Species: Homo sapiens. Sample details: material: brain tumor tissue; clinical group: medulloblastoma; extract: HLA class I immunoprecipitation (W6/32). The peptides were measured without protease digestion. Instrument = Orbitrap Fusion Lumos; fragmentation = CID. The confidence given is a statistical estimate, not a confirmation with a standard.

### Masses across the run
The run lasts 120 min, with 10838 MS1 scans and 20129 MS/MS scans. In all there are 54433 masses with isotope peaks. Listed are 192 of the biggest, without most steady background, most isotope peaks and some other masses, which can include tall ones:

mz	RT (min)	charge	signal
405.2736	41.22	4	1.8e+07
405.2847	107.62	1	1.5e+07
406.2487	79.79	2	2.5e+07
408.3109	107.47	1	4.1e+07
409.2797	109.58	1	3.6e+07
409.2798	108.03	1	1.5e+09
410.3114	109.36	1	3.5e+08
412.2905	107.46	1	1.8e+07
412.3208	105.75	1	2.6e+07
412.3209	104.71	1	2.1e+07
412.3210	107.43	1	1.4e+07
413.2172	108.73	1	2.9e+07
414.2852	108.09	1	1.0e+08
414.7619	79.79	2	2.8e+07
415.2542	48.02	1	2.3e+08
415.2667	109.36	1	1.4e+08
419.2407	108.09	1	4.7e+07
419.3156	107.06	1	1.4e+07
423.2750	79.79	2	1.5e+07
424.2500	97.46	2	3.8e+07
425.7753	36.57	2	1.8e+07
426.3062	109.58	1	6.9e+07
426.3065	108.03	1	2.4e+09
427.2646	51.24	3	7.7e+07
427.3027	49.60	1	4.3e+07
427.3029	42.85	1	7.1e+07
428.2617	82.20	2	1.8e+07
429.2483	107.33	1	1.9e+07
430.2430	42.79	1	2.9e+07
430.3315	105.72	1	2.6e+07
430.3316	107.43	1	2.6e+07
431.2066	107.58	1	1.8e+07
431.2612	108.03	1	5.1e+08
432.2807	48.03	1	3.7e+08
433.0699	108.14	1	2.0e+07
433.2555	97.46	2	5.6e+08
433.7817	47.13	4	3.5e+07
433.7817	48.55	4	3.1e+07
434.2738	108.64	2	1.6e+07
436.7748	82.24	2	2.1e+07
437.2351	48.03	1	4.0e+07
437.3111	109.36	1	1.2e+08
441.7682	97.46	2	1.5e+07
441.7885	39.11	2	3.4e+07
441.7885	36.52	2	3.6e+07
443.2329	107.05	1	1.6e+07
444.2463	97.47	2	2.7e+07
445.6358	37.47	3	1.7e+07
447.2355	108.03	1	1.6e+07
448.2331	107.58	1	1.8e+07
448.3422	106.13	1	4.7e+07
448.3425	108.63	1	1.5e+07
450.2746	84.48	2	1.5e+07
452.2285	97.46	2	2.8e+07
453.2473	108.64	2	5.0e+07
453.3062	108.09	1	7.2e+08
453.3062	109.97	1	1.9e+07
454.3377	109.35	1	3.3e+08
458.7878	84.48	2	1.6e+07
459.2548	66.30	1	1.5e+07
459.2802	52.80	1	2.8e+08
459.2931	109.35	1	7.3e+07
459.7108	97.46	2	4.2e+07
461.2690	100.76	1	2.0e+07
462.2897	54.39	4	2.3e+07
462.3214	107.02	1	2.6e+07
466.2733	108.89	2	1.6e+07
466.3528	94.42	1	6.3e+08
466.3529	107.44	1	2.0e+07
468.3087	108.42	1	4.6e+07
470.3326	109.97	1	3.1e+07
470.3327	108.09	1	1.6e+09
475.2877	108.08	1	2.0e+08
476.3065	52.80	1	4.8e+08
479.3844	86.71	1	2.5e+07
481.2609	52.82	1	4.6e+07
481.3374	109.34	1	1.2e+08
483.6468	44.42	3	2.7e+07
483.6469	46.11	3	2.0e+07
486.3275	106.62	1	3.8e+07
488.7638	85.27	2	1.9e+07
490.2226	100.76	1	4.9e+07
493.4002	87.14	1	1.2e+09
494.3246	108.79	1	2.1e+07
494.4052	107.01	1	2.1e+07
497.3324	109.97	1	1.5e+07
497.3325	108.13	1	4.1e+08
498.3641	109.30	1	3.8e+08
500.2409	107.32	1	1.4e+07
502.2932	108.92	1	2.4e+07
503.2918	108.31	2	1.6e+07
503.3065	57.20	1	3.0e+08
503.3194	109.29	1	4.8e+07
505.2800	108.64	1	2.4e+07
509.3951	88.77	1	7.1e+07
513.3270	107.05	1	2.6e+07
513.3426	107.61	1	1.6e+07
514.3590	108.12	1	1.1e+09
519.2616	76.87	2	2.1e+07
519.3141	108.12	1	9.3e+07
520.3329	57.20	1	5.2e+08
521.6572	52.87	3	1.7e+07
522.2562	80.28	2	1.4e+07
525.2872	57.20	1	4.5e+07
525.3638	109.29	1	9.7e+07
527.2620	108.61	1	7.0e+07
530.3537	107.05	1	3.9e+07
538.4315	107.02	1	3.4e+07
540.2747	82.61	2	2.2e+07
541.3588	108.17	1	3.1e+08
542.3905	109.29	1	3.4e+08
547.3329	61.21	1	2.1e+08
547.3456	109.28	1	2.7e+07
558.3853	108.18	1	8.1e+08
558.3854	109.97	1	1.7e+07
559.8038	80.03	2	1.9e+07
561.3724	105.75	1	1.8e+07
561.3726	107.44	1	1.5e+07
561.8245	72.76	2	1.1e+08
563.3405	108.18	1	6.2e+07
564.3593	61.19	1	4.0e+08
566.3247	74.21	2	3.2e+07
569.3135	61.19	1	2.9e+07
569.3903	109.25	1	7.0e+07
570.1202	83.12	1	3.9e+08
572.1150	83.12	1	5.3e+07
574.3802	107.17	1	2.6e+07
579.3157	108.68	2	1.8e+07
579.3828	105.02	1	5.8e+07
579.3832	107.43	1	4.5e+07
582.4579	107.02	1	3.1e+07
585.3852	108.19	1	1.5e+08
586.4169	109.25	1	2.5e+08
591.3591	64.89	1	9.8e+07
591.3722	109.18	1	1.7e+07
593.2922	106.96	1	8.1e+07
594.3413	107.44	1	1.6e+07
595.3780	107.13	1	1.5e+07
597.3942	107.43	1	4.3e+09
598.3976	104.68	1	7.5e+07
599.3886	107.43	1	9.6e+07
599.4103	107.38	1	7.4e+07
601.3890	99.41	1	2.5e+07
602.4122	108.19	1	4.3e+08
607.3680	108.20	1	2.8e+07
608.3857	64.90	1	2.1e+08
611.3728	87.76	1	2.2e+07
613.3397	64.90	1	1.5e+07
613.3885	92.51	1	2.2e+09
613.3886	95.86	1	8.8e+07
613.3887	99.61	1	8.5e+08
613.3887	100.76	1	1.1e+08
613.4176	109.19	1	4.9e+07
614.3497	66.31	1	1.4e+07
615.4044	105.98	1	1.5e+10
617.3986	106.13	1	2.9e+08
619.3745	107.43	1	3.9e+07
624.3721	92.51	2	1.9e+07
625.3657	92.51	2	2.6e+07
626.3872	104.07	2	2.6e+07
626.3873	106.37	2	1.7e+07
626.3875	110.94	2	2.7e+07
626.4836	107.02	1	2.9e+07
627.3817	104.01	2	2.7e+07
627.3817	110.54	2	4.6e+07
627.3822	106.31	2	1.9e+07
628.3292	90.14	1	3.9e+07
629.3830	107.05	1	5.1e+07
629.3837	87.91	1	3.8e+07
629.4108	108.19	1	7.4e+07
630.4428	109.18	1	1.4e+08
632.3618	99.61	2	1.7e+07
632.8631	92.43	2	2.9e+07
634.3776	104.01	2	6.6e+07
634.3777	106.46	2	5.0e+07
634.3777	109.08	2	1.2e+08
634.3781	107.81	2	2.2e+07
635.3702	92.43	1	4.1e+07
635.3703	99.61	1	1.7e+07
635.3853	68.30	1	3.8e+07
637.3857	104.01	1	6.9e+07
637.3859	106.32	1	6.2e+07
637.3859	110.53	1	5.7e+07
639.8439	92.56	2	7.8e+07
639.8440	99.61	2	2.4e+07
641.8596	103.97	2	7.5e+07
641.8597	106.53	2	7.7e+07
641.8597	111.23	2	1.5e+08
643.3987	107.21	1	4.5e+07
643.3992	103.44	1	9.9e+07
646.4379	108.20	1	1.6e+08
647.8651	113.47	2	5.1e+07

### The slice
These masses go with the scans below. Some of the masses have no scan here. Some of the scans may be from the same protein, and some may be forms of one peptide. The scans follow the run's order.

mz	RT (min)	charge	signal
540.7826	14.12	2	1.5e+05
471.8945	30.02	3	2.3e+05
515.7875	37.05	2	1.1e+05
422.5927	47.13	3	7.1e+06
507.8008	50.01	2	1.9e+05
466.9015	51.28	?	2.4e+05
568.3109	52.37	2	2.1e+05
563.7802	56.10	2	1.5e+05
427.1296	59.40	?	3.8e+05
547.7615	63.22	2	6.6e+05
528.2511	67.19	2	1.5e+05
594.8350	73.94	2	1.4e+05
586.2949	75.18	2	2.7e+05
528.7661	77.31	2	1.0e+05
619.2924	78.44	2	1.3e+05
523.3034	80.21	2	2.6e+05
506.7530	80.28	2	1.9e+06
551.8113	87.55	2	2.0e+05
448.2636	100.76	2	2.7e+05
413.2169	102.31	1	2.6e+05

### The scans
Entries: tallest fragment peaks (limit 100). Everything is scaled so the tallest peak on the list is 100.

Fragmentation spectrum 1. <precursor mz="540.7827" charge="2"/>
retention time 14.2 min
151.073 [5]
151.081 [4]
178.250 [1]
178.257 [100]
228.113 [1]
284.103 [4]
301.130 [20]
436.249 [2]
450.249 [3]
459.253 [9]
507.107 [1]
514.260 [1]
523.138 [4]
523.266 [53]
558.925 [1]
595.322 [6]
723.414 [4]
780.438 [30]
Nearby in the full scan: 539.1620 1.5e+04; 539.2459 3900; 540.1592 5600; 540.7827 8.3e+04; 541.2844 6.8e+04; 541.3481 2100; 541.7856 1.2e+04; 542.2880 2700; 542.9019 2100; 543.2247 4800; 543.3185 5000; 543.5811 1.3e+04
Annotation: y(5) = 595.322, y(6) +K = 723.414, y(7) +G = 780.438, y(8) 2+ +H = 459.253, b(2) +YH = 301.130, b(8) 2+ = 450.249
Best candidate: YHGKTGRVY (confidence 99%)

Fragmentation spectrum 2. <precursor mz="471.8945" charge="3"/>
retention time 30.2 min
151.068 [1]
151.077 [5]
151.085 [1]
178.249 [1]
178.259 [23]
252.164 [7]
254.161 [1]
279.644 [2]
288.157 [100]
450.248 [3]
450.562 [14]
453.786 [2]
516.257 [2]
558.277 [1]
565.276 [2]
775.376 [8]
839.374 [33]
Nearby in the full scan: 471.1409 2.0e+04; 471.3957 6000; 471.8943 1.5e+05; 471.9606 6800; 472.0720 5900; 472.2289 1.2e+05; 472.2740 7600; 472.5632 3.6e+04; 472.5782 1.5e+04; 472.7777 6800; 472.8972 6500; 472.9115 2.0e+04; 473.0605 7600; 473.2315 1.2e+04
Annotation: y(7) = 839.374, b(4) 2+ = 288.157, b(7) 2+ +PAR = 450.248, y(7)-CH4SO = 775.376, b(4)-NH3 = 558.277, b(4)-NH3 2+ = 279.644, precursor-CH4SO 3+ = 450.562, int. RFDP = 516.257
Best candidate: RRFDPARGM(ox)EY (confidence 60%) or another sequence or form (confidence 40%)

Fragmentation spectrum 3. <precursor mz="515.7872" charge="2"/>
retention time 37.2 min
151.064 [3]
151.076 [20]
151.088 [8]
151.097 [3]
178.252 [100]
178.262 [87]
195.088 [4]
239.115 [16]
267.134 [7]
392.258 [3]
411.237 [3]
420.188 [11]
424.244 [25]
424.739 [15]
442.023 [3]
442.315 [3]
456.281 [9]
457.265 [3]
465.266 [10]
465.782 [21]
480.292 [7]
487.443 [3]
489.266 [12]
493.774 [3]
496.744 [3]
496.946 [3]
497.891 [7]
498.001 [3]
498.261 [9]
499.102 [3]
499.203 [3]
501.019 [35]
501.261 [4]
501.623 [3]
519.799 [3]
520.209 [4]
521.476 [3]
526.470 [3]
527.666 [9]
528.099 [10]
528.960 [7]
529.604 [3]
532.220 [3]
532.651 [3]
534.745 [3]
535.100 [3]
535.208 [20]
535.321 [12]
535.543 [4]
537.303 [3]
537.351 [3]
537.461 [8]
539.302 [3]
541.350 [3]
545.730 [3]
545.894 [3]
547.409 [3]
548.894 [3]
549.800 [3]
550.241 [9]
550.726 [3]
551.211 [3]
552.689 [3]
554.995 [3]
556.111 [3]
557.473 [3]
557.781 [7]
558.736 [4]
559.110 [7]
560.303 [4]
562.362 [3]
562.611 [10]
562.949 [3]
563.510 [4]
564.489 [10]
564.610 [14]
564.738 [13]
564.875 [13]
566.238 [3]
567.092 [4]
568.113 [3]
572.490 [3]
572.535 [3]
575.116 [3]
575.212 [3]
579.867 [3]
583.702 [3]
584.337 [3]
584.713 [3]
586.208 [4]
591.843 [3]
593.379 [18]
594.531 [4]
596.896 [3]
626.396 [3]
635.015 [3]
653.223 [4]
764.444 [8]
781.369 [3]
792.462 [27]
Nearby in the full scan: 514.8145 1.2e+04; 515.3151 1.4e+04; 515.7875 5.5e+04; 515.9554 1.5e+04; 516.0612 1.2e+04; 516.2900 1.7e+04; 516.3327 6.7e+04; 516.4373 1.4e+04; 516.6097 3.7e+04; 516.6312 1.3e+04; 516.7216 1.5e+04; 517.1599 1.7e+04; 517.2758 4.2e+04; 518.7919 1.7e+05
Annotation: y(2) +TF = 267.134, y(7) = 792.462, y(8) 2+ +H = 465.266, b(2) +TH = 239.115, b(4) +KI = 480.292, b(5) +L = 593.379, b(7) +GN = 764.444, y(4)-H2O = 420.188, b(8)-H2O 2+ = 424.244, b(8)-NH3 2+ = 424.739
Best candidate: THKILGNTF (confidence 99%)

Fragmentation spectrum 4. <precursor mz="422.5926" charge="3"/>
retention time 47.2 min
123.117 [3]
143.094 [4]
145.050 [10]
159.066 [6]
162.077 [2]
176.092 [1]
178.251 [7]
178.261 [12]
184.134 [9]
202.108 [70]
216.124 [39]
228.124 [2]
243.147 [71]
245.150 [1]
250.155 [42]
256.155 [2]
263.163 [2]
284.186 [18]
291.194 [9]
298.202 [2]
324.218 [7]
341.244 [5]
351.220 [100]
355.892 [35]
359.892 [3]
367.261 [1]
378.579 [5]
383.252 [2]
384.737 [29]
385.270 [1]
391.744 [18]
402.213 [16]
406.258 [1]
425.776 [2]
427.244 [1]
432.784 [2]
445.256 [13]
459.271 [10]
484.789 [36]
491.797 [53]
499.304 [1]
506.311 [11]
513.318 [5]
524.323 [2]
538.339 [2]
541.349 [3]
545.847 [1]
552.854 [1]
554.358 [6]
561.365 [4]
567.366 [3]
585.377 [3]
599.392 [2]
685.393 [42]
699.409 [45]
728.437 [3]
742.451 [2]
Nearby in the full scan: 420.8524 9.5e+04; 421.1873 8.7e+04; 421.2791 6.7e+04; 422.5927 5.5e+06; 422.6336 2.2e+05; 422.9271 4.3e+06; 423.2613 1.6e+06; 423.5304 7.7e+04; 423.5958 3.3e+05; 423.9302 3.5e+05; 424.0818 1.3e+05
Annotation: nothing assigned
Best candidate: no confident match

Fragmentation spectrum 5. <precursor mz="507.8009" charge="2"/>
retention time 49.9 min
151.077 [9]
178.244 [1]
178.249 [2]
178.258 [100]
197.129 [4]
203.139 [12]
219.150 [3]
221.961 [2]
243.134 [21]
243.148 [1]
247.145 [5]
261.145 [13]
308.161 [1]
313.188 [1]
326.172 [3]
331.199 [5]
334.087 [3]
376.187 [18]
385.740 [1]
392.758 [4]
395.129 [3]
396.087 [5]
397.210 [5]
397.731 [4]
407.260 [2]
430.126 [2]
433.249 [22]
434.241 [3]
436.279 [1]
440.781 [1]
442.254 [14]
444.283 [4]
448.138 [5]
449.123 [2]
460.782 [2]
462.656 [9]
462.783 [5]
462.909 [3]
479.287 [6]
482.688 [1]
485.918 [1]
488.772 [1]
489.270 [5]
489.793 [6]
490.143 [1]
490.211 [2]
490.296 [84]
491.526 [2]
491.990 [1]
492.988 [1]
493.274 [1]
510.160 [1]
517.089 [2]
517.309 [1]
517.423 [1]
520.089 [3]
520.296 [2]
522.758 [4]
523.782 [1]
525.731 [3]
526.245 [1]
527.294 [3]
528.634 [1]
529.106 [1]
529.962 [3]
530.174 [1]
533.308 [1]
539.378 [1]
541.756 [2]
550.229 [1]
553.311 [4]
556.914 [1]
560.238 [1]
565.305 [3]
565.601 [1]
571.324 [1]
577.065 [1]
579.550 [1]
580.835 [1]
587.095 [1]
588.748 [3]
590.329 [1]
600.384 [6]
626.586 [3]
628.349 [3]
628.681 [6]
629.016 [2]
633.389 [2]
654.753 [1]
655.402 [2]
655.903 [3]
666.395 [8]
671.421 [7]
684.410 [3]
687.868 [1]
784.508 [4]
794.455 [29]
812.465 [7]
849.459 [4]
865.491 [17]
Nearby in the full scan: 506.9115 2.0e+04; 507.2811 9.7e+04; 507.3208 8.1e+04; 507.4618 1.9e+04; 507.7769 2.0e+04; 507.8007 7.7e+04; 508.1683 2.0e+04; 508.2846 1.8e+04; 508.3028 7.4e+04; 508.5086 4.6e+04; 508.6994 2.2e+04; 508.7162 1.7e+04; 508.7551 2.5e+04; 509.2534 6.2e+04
Annotation: y(2) +AL = 203.139, y(3) +Q = 331.199, y(4) +L = 444.283, y(5) +R = 600.384, y(6) +A = 671.421, y(7) +I = 784.508, y(7) 2+ = 392.758, b(5) = 571.324, b(6) +L = 684.410, b(7) +Q = 812.465, b(8) 2+ +A = 442.254, y(3)-H2O = 313.188, b(3)-H2O = 326.172, b(4)-H2O = 397.210, b(5)-H2O = 553.311, b(6)-H2O = 666.395, b(7)-H2O = 794.455, b(7)-H2O 2+ = 397.731, b(8)-H2O = 865.491, b(8)-H2O 2+ = 433.249
Best candidate: ETIARLQAL (confidence 99%)

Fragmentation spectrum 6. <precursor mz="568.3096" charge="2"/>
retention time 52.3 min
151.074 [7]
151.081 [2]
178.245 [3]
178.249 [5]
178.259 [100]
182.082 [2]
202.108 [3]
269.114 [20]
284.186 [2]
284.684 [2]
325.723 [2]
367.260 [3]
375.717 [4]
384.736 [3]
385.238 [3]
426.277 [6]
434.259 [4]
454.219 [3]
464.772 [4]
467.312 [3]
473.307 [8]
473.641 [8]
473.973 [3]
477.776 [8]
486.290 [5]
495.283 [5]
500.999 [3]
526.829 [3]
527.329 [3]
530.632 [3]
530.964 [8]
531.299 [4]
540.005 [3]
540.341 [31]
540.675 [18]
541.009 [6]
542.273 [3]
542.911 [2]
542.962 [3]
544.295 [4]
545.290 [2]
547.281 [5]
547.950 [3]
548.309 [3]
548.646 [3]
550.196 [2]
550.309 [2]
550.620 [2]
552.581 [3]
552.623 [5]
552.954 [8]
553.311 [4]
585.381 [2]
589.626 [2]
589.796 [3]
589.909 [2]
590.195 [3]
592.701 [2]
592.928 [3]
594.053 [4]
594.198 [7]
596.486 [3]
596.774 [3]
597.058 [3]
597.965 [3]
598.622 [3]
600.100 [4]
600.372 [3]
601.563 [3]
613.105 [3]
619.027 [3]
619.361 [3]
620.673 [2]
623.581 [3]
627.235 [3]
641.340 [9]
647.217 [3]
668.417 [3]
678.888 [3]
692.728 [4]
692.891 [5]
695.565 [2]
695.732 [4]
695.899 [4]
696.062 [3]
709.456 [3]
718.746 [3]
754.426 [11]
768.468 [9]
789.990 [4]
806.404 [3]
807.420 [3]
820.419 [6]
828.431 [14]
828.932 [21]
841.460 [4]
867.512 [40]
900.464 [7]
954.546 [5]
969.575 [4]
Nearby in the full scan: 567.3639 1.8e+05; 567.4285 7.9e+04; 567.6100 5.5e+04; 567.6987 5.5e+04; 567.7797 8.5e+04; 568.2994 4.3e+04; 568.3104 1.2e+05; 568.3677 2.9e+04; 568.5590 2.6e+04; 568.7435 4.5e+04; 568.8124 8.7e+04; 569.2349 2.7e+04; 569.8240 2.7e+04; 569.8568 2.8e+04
Annotation: y(1) +Y = 182.082, y(2) +S = 269.114, y(4) +LI = 495.283, b(4) = 542.273, b(5) +V = 641.340, b(6) +L = 754.426, b(7) +I = 867.512, b(7) 2+ = 434.259, b(8) +S = 954.546, b(8) 2+ = 477.776, a(3) = 385.238
Best candidate: KHFEVLISY (confidence 95%)

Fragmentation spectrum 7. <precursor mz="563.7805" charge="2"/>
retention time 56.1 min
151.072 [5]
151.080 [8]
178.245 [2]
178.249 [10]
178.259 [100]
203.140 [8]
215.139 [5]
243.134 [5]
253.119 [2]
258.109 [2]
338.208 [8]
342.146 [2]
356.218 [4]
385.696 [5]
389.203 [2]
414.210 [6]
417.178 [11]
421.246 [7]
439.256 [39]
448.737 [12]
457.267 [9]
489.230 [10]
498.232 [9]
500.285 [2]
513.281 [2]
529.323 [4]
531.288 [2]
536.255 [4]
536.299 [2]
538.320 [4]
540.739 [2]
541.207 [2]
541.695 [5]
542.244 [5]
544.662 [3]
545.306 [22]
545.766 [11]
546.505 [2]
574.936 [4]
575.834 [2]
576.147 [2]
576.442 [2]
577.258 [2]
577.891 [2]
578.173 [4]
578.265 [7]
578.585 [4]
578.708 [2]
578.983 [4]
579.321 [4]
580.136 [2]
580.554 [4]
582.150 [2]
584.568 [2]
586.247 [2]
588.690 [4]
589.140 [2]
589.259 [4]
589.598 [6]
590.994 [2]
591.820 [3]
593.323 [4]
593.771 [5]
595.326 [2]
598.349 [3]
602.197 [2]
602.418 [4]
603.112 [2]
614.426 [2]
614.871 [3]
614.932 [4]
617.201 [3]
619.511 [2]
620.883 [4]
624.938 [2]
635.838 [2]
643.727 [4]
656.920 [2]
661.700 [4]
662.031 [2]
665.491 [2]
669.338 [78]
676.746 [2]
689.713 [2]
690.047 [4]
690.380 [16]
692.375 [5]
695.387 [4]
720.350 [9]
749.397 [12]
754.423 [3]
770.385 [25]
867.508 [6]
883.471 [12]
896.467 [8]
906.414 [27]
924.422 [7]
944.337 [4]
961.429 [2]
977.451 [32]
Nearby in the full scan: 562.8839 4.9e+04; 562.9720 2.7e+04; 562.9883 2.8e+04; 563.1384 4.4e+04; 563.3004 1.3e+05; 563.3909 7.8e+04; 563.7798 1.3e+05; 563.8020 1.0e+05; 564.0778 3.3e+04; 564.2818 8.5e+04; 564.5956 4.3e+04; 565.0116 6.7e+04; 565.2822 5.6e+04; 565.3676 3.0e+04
Annotation: y(2) +AL = 203.140, y(4) +GE = 389.203, y(5) +R = 545.306, y(6) +F = 692.375, y(7) +G = 749.397, y(8) +F = 896.467, y(8) 2+ = 448.737, b(8) = 924.422, b(9) 2+ +A = 498.232, b(4)-H2O = 417.178, b(6)-H2O = 720.350, b(8)-H2O = 906.414, b(9)-H2O = 977.451, b(9)-H2O 2+ = 489.230, int. GEA = 258.109, int. RGEA = 414.210
Best candidate: ETFGFRGEAL (confidence 99%)
Apparently also in the isolation window: EIITPYRSF [z=2] - b(2) = 243.134, y(2) = 253.119, b(3) = 356.218, b(4) = 457.267, y(5) = 669.338, y(6) = 770.385, y(7) = 883.471

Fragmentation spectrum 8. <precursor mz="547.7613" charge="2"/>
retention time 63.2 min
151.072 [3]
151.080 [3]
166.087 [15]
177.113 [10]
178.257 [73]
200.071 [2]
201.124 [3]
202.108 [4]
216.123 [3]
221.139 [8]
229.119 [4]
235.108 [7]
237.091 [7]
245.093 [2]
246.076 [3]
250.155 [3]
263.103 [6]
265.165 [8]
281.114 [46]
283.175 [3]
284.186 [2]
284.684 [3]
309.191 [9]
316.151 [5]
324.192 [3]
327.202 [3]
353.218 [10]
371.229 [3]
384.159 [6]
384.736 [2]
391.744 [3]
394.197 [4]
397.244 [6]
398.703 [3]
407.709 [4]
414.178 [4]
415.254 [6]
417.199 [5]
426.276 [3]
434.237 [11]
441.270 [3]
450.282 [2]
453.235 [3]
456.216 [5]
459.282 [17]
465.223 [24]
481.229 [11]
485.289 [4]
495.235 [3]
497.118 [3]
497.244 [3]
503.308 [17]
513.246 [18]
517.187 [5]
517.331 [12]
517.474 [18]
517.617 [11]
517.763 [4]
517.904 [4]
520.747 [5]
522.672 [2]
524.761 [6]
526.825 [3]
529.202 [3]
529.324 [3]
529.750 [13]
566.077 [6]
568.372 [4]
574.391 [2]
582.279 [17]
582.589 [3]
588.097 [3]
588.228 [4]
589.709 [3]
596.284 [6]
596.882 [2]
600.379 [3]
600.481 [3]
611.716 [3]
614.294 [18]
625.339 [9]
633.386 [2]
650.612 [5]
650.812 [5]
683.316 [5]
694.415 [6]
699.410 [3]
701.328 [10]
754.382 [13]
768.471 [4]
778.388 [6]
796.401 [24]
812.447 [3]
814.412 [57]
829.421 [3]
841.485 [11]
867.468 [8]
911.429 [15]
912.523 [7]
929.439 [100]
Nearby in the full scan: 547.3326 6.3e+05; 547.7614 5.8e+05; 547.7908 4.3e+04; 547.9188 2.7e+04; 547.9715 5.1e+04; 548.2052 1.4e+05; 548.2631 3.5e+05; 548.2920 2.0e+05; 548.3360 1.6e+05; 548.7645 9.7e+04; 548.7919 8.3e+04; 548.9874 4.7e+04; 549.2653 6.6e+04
Annotation: y(1) +F = 166.087, y(2) +D = 281.114, y(3) +L = 394.197, y(4) +S = 481.229, y(5) +T = 582.279, b(3) +EHF = 414.178, b(4) +V = 513.246, b(5) +T = 614.294, b(6) +S = 701.328, b(7) +L = 814.412, b(7) 2+ = 407.709, b(8) +D = 929.439, b(8) 2+ = 465.223, y(2)-H2O = 263.103, b(4)-H2O = 495.235, b(5)-H2O = 596.284, b(6)-H2O = 683.316, b(7)-H2O = 796.401, b(7)-H2O 2+ = 398.703, b(8)-H2O = 911.429, b(8)-H2O 2+ = 456.216, int. VT = 201.124, int. SLD = 316.151, int. TSLD = 417.199
Best candidate: EHFVTSLDF (confidence 99%)
Apparently also in the isolation window: EVIEKLFAM(ox) [z=2] - b(2) = 229.119, y(2) = 237.091, y(3) = 384.159, y(4) = 497.244, y(5) = 625.339, y(6) = 754.382, y(7) = 867.468

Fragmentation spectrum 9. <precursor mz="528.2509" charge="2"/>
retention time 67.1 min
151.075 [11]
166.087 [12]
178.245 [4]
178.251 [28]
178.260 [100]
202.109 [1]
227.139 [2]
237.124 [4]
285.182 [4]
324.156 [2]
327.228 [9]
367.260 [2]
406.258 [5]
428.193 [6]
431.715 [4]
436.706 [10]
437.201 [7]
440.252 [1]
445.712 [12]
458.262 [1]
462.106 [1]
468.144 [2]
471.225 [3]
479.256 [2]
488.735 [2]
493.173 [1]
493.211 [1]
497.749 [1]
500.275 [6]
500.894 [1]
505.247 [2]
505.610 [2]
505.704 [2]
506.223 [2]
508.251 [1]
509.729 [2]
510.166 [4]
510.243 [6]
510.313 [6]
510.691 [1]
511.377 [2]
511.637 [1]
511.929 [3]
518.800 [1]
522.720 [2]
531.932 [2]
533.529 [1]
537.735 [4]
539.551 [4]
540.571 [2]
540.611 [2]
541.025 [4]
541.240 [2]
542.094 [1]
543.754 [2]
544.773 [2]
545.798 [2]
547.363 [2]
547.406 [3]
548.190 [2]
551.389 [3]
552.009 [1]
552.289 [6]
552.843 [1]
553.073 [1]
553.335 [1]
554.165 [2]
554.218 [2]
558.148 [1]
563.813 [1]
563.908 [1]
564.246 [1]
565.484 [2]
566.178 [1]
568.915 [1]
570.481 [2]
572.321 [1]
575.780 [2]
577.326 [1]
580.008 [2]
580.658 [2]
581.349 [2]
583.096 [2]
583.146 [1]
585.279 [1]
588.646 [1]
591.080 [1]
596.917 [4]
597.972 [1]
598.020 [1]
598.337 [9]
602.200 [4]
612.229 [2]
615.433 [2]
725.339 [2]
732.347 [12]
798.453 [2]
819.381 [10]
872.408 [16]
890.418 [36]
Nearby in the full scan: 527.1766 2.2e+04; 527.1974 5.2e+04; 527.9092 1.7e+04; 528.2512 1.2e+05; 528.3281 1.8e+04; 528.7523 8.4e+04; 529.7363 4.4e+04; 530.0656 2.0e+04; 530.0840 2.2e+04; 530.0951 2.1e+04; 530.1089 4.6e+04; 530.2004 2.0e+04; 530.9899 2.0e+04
Annotation: y(1) +F = 166.087, y(2) +A = 237.124, y(3) +S = 324.156, y(4) +F = 471.225, b(5) = 585.279, b(6) +F = 732.347, b(7) +S = 819.381, b(8) +A = 890.418, b(8) 2+ = 445.712, b(8)-H2O = 872.408, b(8)-H2O 2+ = 436.706, b(8)-NH3 2+ = 437.201
Best candidate: NVHSFFSAF (confidence 98%)

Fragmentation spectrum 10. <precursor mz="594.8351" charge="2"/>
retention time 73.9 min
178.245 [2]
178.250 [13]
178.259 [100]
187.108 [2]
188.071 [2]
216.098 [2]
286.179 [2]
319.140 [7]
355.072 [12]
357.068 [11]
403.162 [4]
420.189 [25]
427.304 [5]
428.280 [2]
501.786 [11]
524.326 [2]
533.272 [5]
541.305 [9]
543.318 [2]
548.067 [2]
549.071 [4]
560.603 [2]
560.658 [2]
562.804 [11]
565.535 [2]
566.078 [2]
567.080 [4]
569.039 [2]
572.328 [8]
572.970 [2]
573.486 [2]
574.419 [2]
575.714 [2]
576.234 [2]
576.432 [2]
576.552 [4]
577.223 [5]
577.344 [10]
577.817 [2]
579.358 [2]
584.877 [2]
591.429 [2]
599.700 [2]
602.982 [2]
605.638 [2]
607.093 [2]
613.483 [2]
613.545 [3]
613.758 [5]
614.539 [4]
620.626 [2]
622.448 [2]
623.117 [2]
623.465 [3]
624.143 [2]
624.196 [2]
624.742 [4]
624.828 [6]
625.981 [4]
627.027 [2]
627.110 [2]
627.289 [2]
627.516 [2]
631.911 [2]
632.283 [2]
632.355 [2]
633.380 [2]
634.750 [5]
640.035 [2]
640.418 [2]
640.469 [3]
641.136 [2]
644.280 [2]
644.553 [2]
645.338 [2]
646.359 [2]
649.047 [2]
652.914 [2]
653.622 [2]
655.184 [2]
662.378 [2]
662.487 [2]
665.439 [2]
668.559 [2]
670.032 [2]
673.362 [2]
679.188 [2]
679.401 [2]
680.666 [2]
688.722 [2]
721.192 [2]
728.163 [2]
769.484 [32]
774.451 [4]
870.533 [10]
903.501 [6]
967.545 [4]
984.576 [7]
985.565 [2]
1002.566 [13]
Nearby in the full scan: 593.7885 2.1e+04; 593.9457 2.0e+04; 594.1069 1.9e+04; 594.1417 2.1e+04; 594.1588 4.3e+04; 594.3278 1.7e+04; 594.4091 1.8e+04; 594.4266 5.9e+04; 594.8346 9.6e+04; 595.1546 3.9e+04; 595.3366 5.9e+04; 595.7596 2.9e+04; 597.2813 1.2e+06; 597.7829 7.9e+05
Annotation: y(2) +NW = 319.140, y(3) +T = 420.189, y(4) +L = 533.272, y(5) +L = 646.359, y(6) +K = 774.451, y(7) +E = 903.501, y(8) +V = 1002.566, y(8) 2+ = 501.786, b(2) +SV = 187.108, b(3) +V = 286.179, b(5) +EK = 543.318, b(7) +LL = 769.484, b(8) +T = 870.533, b(9) +N = 984.576, y(3)-NH3 = 403.162, b(9)-NH3 = 967.545
Best candidate: SVVEKLLTNW (confidence 99%)

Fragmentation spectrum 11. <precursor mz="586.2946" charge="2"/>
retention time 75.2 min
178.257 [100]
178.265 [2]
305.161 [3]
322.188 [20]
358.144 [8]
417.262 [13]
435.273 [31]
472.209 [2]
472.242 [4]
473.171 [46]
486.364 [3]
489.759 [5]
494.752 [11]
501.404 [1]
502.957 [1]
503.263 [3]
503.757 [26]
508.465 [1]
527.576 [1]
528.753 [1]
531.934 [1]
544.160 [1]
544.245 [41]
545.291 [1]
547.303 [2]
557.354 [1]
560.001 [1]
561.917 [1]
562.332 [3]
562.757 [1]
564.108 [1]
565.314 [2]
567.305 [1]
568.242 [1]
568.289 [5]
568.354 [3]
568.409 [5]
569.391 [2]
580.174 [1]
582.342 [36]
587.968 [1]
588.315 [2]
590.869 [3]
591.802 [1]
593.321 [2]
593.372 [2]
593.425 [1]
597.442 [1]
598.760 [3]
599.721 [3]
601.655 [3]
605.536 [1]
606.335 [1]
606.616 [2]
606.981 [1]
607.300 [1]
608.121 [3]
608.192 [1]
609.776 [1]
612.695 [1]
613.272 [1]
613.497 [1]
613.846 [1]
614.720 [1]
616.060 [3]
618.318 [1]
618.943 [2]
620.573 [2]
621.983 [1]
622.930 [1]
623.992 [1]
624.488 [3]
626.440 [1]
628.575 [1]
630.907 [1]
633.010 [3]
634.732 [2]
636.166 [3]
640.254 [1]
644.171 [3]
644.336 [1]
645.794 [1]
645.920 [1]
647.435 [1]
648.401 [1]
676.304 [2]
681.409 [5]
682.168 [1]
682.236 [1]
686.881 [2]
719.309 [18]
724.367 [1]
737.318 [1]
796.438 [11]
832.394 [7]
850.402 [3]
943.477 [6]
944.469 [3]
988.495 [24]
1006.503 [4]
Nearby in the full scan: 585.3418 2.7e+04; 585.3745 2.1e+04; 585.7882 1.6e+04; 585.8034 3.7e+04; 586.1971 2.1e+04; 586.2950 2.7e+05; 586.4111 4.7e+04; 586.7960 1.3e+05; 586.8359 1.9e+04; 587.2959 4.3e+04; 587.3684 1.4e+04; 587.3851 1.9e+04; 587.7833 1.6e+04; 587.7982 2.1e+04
Annotation: y(2) +RF = 322.188, y(3) +L = 435.273, y(4) +F = 582.342, y(5) +V = 681.409, y(6) +D = 796.438, y(7) +M(ox) = 943.477, y(7) 2+ = 472.242, b(6) = 737.318, b(7) +L = 850.402, b(8) +R = 1006.503, b(8) 2+ = 503.757, y(2)-NH3 = 305.161, y(3)-H2O = 417.262, y(4)-NH3 = 565.314, b(3)-H2O = 358.144, b(4)-H2O = 473.171, b(6)-H2O = 719.309, b(7)-H2O = 832.394, b(8)-H2O = 988.495, b(8)-H2O 2+ = 494.752
Best candidate: EVM(ox)DVFLRF (confidence 99%)

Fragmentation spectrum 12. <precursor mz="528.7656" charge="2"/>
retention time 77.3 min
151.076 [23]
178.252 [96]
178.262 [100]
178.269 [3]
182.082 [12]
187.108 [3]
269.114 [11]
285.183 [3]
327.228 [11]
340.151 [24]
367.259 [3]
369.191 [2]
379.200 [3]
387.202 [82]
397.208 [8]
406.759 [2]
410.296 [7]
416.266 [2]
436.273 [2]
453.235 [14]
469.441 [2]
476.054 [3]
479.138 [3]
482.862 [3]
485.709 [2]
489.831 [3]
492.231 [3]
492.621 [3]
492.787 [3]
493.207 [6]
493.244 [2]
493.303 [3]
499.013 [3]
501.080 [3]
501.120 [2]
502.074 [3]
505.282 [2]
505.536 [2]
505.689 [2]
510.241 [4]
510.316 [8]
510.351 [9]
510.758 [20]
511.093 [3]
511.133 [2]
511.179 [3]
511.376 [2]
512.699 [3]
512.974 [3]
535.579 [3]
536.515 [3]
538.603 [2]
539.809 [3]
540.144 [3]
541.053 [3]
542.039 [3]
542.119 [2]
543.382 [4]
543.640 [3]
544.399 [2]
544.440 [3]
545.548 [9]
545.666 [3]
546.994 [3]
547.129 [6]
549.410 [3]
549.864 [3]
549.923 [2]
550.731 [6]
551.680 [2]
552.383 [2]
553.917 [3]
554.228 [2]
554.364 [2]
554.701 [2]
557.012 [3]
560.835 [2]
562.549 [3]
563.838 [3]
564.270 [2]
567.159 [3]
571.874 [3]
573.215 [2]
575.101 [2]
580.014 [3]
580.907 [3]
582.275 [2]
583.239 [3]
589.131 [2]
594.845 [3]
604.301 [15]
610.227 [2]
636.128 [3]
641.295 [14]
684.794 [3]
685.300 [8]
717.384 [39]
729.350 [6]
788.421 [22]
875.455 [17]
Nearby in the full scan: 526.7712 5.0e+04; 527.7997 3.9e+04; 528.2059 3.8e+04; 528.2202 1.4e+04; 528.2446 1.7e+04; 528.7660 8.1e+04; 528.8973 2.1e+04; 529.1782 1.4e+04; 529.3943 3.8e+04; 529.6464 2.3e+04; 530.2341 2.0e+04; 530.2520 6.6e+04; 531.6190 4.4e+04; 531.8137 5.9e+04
Annotation: y(1) +Y = 182.082, y(2) +S = 269.114, y(3) +A = 340.151, y(4) +L = 453.235, y(5) +E = 582.275, y(6) +F = 729.350, b(5) = 604.301, b(6) +L = 717.384, b(7) +A = 788.421, b(8) +S = 875.455, y(5)-H2O = 564.270
Best candidate: EVVFELASY (confidence 98%)

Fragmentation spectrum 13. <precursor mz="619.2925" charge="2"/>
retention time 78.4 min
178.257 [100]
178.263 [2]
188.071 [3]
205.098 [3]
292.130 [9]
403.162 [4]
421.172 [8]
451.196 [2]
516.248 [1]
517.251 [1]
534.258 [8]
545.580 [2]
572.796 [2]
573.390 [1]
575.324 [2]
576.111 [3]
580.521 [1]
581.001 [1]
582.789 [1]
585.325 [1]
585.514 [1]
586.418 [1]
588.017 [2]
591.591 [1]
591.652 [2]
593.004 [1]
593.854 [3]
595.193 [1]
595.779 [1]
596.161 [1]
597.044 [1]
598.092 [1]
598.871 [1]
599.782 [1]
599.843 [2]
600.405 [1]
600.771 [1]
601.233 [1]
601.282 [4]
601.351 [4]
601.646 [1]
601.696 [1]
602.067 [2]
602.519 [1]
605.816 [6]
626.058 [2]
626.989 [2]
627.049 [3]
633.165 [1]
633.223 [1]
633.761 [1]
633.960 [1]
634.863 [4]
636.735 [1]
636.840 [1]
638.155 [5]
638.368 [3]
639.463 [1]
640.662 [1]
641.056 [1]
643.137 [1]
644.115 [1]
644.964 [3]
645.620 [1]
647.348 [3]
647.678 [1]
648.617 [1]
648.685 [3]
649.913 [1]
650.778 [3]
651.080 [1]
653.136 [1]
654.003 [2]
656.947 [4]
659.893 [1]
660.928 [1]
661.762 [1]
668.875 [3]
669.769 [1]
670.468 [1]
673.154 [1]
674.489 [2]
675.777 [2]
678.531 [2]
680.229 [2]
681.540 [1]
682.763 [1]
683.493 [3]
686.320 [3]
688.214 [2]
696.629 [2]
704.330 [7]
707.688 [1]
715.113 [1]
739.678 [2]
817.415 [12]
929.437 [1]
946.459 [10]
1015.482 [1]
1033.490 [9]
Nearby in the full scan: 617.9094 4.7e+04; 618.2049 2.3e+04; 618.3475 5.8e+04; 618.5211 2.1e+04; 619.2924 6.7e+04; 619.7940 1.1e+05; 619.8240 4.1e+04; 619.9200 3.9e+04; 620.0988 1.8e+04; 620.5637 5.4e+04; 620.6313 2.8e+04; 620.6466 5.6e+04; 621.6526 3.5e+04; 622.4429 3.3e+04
Annotation: y(1) +W = 205.098, y(2) +S = 292.130, y(3) +E = 421.172, y(4) +I = 534.258, y(5) +L = 647.348, b(6) = 704.330, b(7) +I = 817.415, b(8) +E = 946.459, b(9) +S = 1033.490, y(3)-H2O = 403.162, y(4)-H2O = 516.248, b(6)-H2O = 686.320, b(8)-NH3 = 929.437, b(9)-H2O = 1015.482
Best candidate: EIM(ox)NSLIESW (confidence 99%)

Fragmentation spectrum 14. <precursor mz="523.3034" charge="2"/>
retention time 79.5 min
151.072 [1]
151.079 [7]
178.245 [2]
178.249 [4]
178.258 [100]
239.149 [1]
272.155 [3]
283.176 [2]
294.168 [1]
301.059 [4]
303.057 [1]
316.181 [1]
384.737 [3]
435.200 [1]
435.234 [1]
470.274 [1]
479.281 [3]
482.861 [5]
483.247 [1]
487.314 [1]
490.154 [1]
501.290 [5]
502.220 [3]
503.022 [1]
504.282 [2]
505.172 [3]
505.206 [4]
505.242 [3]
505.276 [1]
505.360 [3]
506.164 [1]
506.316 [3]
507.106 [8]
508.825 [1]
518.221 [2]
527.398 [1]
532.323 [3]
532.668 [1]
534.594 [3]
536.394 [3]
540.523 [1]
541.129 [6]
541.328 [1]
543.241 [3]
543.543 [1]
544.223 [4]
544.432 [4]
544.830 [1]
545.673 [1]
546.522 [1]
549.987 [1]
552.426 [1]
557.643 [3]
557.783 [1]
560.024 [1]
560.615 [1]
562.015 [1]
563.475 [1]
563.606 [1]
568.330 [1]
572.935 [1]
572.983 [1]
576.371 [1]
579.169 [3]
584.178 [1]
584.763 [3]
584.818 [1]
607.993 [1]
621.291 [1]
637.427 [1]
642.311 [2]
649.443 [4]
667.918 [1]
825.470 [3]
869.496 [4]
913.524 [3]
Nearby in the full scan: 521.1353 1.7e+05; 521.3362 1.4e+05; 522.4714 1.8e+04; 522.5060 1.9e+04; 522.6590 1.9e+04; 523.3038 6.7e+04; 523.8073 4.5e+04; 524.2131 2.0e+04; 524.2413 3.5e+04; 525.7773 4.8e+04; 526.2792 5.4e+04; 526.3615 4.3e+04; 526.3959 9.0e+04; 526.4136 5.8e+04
Annotation: nothing assigned
Best candidate: no peptide assigned

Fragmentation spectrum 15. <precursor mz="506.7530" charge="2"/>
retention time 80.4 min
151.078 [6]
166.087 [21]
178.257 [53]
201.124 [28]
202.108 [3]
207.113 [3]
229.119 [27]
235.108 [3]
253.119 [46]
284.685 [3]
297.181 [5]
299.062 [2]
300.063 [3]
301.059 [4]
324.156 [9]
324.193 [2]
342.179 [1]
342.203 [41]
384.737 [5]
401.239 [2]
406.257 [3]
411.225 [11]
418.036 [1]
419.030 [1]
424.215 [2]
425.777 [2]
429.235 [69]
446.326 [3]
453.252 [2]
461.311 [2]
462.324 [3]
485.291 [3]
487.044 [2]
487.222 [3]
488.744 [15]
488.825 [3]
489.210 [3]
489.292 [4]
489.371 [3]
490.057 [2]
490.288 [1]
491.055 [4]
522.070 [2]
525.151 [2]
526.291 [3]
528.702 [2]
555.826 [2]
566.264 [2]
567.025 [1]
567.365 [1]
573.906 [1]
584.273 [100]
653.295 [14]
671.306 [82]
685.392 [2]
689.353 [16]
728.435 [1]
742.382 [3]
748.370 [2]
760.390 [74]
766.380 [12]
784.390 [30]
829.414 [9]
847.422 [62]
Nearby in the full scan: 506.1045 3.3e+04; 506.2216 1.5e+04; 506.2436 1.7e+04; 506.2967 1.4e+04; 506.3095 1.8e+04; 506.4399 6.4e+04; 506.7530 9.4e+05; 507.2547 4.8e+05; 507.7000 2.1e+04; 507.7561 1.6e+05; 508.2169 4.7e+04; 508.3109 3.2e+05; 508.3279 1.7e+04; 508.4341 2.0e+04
Annotation: y(1) +F = 166.087, y(2) +S = 253.119, y(3) +A = 324.156, y(4) +Y = 487.222, y(5) +P = 584.273, y(6) +S = 671.306, y(7) +I = 784.390, b(2) +DL = 229.119, b(3) +I = 342.203, b(4) +S = 429.235, b(5) +P = 526.291, b(6) +Y = 689.353, b(7) +A = 760.390, b(8) +S = 847.422, y(2)-H2O = 235.108, y(5)-H2O = 566.264, y(6)-H2O = 653.295, y(7)-H2O = 766.380, b(3)-H2O = 324.193, b(4)-H2O = 411.225, b(7)-H2O = 742.382, b(8)-H2O = 829.414, a(2) = 201.124, a(4) = 401.239
Best candidate: DLISPYASF (confidence 99%)

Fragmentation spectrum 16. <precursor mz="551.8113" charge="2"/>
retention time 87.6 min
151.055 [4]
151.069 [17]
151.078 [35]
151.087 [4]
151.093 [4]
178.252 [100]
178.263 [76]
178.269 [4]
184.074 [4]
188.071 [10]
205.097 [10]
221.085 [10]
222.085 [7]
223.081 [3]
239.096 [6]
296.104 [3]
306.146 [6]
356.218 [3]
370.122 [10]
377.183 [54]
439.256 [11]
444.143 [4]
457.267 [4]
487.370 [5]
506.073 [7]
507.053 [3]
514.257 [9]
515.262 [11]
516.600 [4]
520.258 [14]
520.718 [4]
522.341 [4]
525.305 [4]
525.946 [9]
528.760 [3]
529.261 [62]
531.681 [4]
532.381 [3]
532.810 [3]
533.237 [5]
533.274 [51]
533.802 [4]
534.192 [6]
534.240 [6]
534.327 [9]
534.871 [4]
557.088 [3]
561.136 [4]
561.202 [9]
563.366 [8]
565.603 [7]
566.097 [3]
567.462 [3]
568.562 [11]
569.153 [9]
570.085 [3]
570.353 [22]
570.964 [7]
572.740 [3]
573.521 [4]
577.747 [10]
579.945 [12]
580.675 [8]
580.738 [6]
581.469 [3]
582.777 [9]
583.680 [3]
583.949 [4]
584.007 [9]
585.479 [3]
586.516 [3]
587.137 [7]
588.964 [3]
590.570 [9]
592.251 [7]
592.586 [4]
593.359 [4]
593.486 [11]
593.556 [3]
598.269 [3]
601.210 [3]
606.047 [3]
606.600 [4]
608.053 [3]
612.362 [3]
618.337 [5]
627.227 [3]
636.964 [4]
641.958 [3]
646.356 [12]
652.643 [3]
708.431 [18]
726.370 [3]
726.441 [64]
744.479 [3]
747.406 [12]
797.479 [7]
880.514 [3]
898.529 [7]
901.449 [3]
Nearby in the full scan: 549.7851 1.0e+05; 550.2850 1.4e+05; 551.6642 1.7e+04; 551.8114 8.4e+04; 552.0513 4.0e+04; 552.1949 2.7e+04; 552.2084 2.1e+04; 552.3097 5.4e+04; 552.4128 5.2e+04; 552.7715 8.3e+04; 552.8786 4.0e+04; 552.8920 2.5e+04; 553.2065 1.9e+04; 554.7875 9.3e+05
Annotation: y(1) +W = 205.097, y(2) +T = 306.146, y(3) +A = 377.183, y(5) +GV = 533.274, y(6) +I = 646.356, y(7) +T = 747.406, b(3) +ELI = 356.218, b(4) +T = 457.267, b(5) +I = 570.353, b(7) +GV = 726.441, b(8) +A = 797.479, b(9) +T = 898.529, y(5)-H2O = 515.262, b(4)-H2O = 439.256, b(7)-H2O = 708.431, b(9)-H2O = 880.514
Best candidate: ELITIGVATW (confidence 99%)

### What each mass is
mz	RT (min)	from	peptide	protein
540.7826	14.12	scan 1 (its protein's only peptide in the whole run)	YHGKTGRVY	RPL21 (rests on one peptide)
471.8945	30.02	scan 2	RRFDPARGM(ox)EY (uncertain)	CHPF2 (or a close relative), if the peptide is right
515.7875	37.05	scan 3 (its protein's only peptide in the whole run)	THKILGNTF	NAT10 (rests on one peptide)
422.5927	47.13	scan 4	unassigned	-
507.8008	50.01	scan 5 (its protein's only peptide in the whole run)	ETIARLQAL	DENND5A (or a close relative) (rests on one peptide)
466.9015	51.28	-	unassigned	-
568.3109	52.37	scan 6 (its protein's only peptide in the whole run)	KHFEVLISY	KIF18B (rests on one peptide)
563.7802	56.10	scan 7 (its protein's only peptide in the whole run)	ETFGFRGEAL	PMS2 (or a close relative) (rests on one peptide)
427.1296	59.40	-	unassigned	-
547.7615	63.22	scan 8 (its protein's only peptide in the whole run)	EHFVTSLDF	PAFAH1B1 (rests on one peptide)
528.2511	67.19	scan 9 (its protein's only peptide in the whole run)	NVHSFFSAF	SSX2IP (rests on one peptide)
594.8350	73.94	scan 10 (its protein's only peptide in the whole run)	SVVEKLLTNW	PLXNC1 (rests on one peptide)
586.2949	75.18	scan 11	EVM(ox)DVFLRF	CHPF2
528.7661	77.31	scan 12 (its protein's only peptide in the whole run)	EVVFELASY	FRMD4A (rests on one peptide)
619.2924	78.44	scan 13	EIM(ox)NSLIESW	UBR2
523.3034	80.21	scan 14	unassigned	-
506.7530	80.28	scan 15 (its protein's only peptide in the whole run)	DLISPYASF	ARAP3 (rests on one peptide)
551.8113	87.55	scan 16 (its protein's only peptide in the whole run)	ELITIGVATW	TRPM2 (rests on one peptide)
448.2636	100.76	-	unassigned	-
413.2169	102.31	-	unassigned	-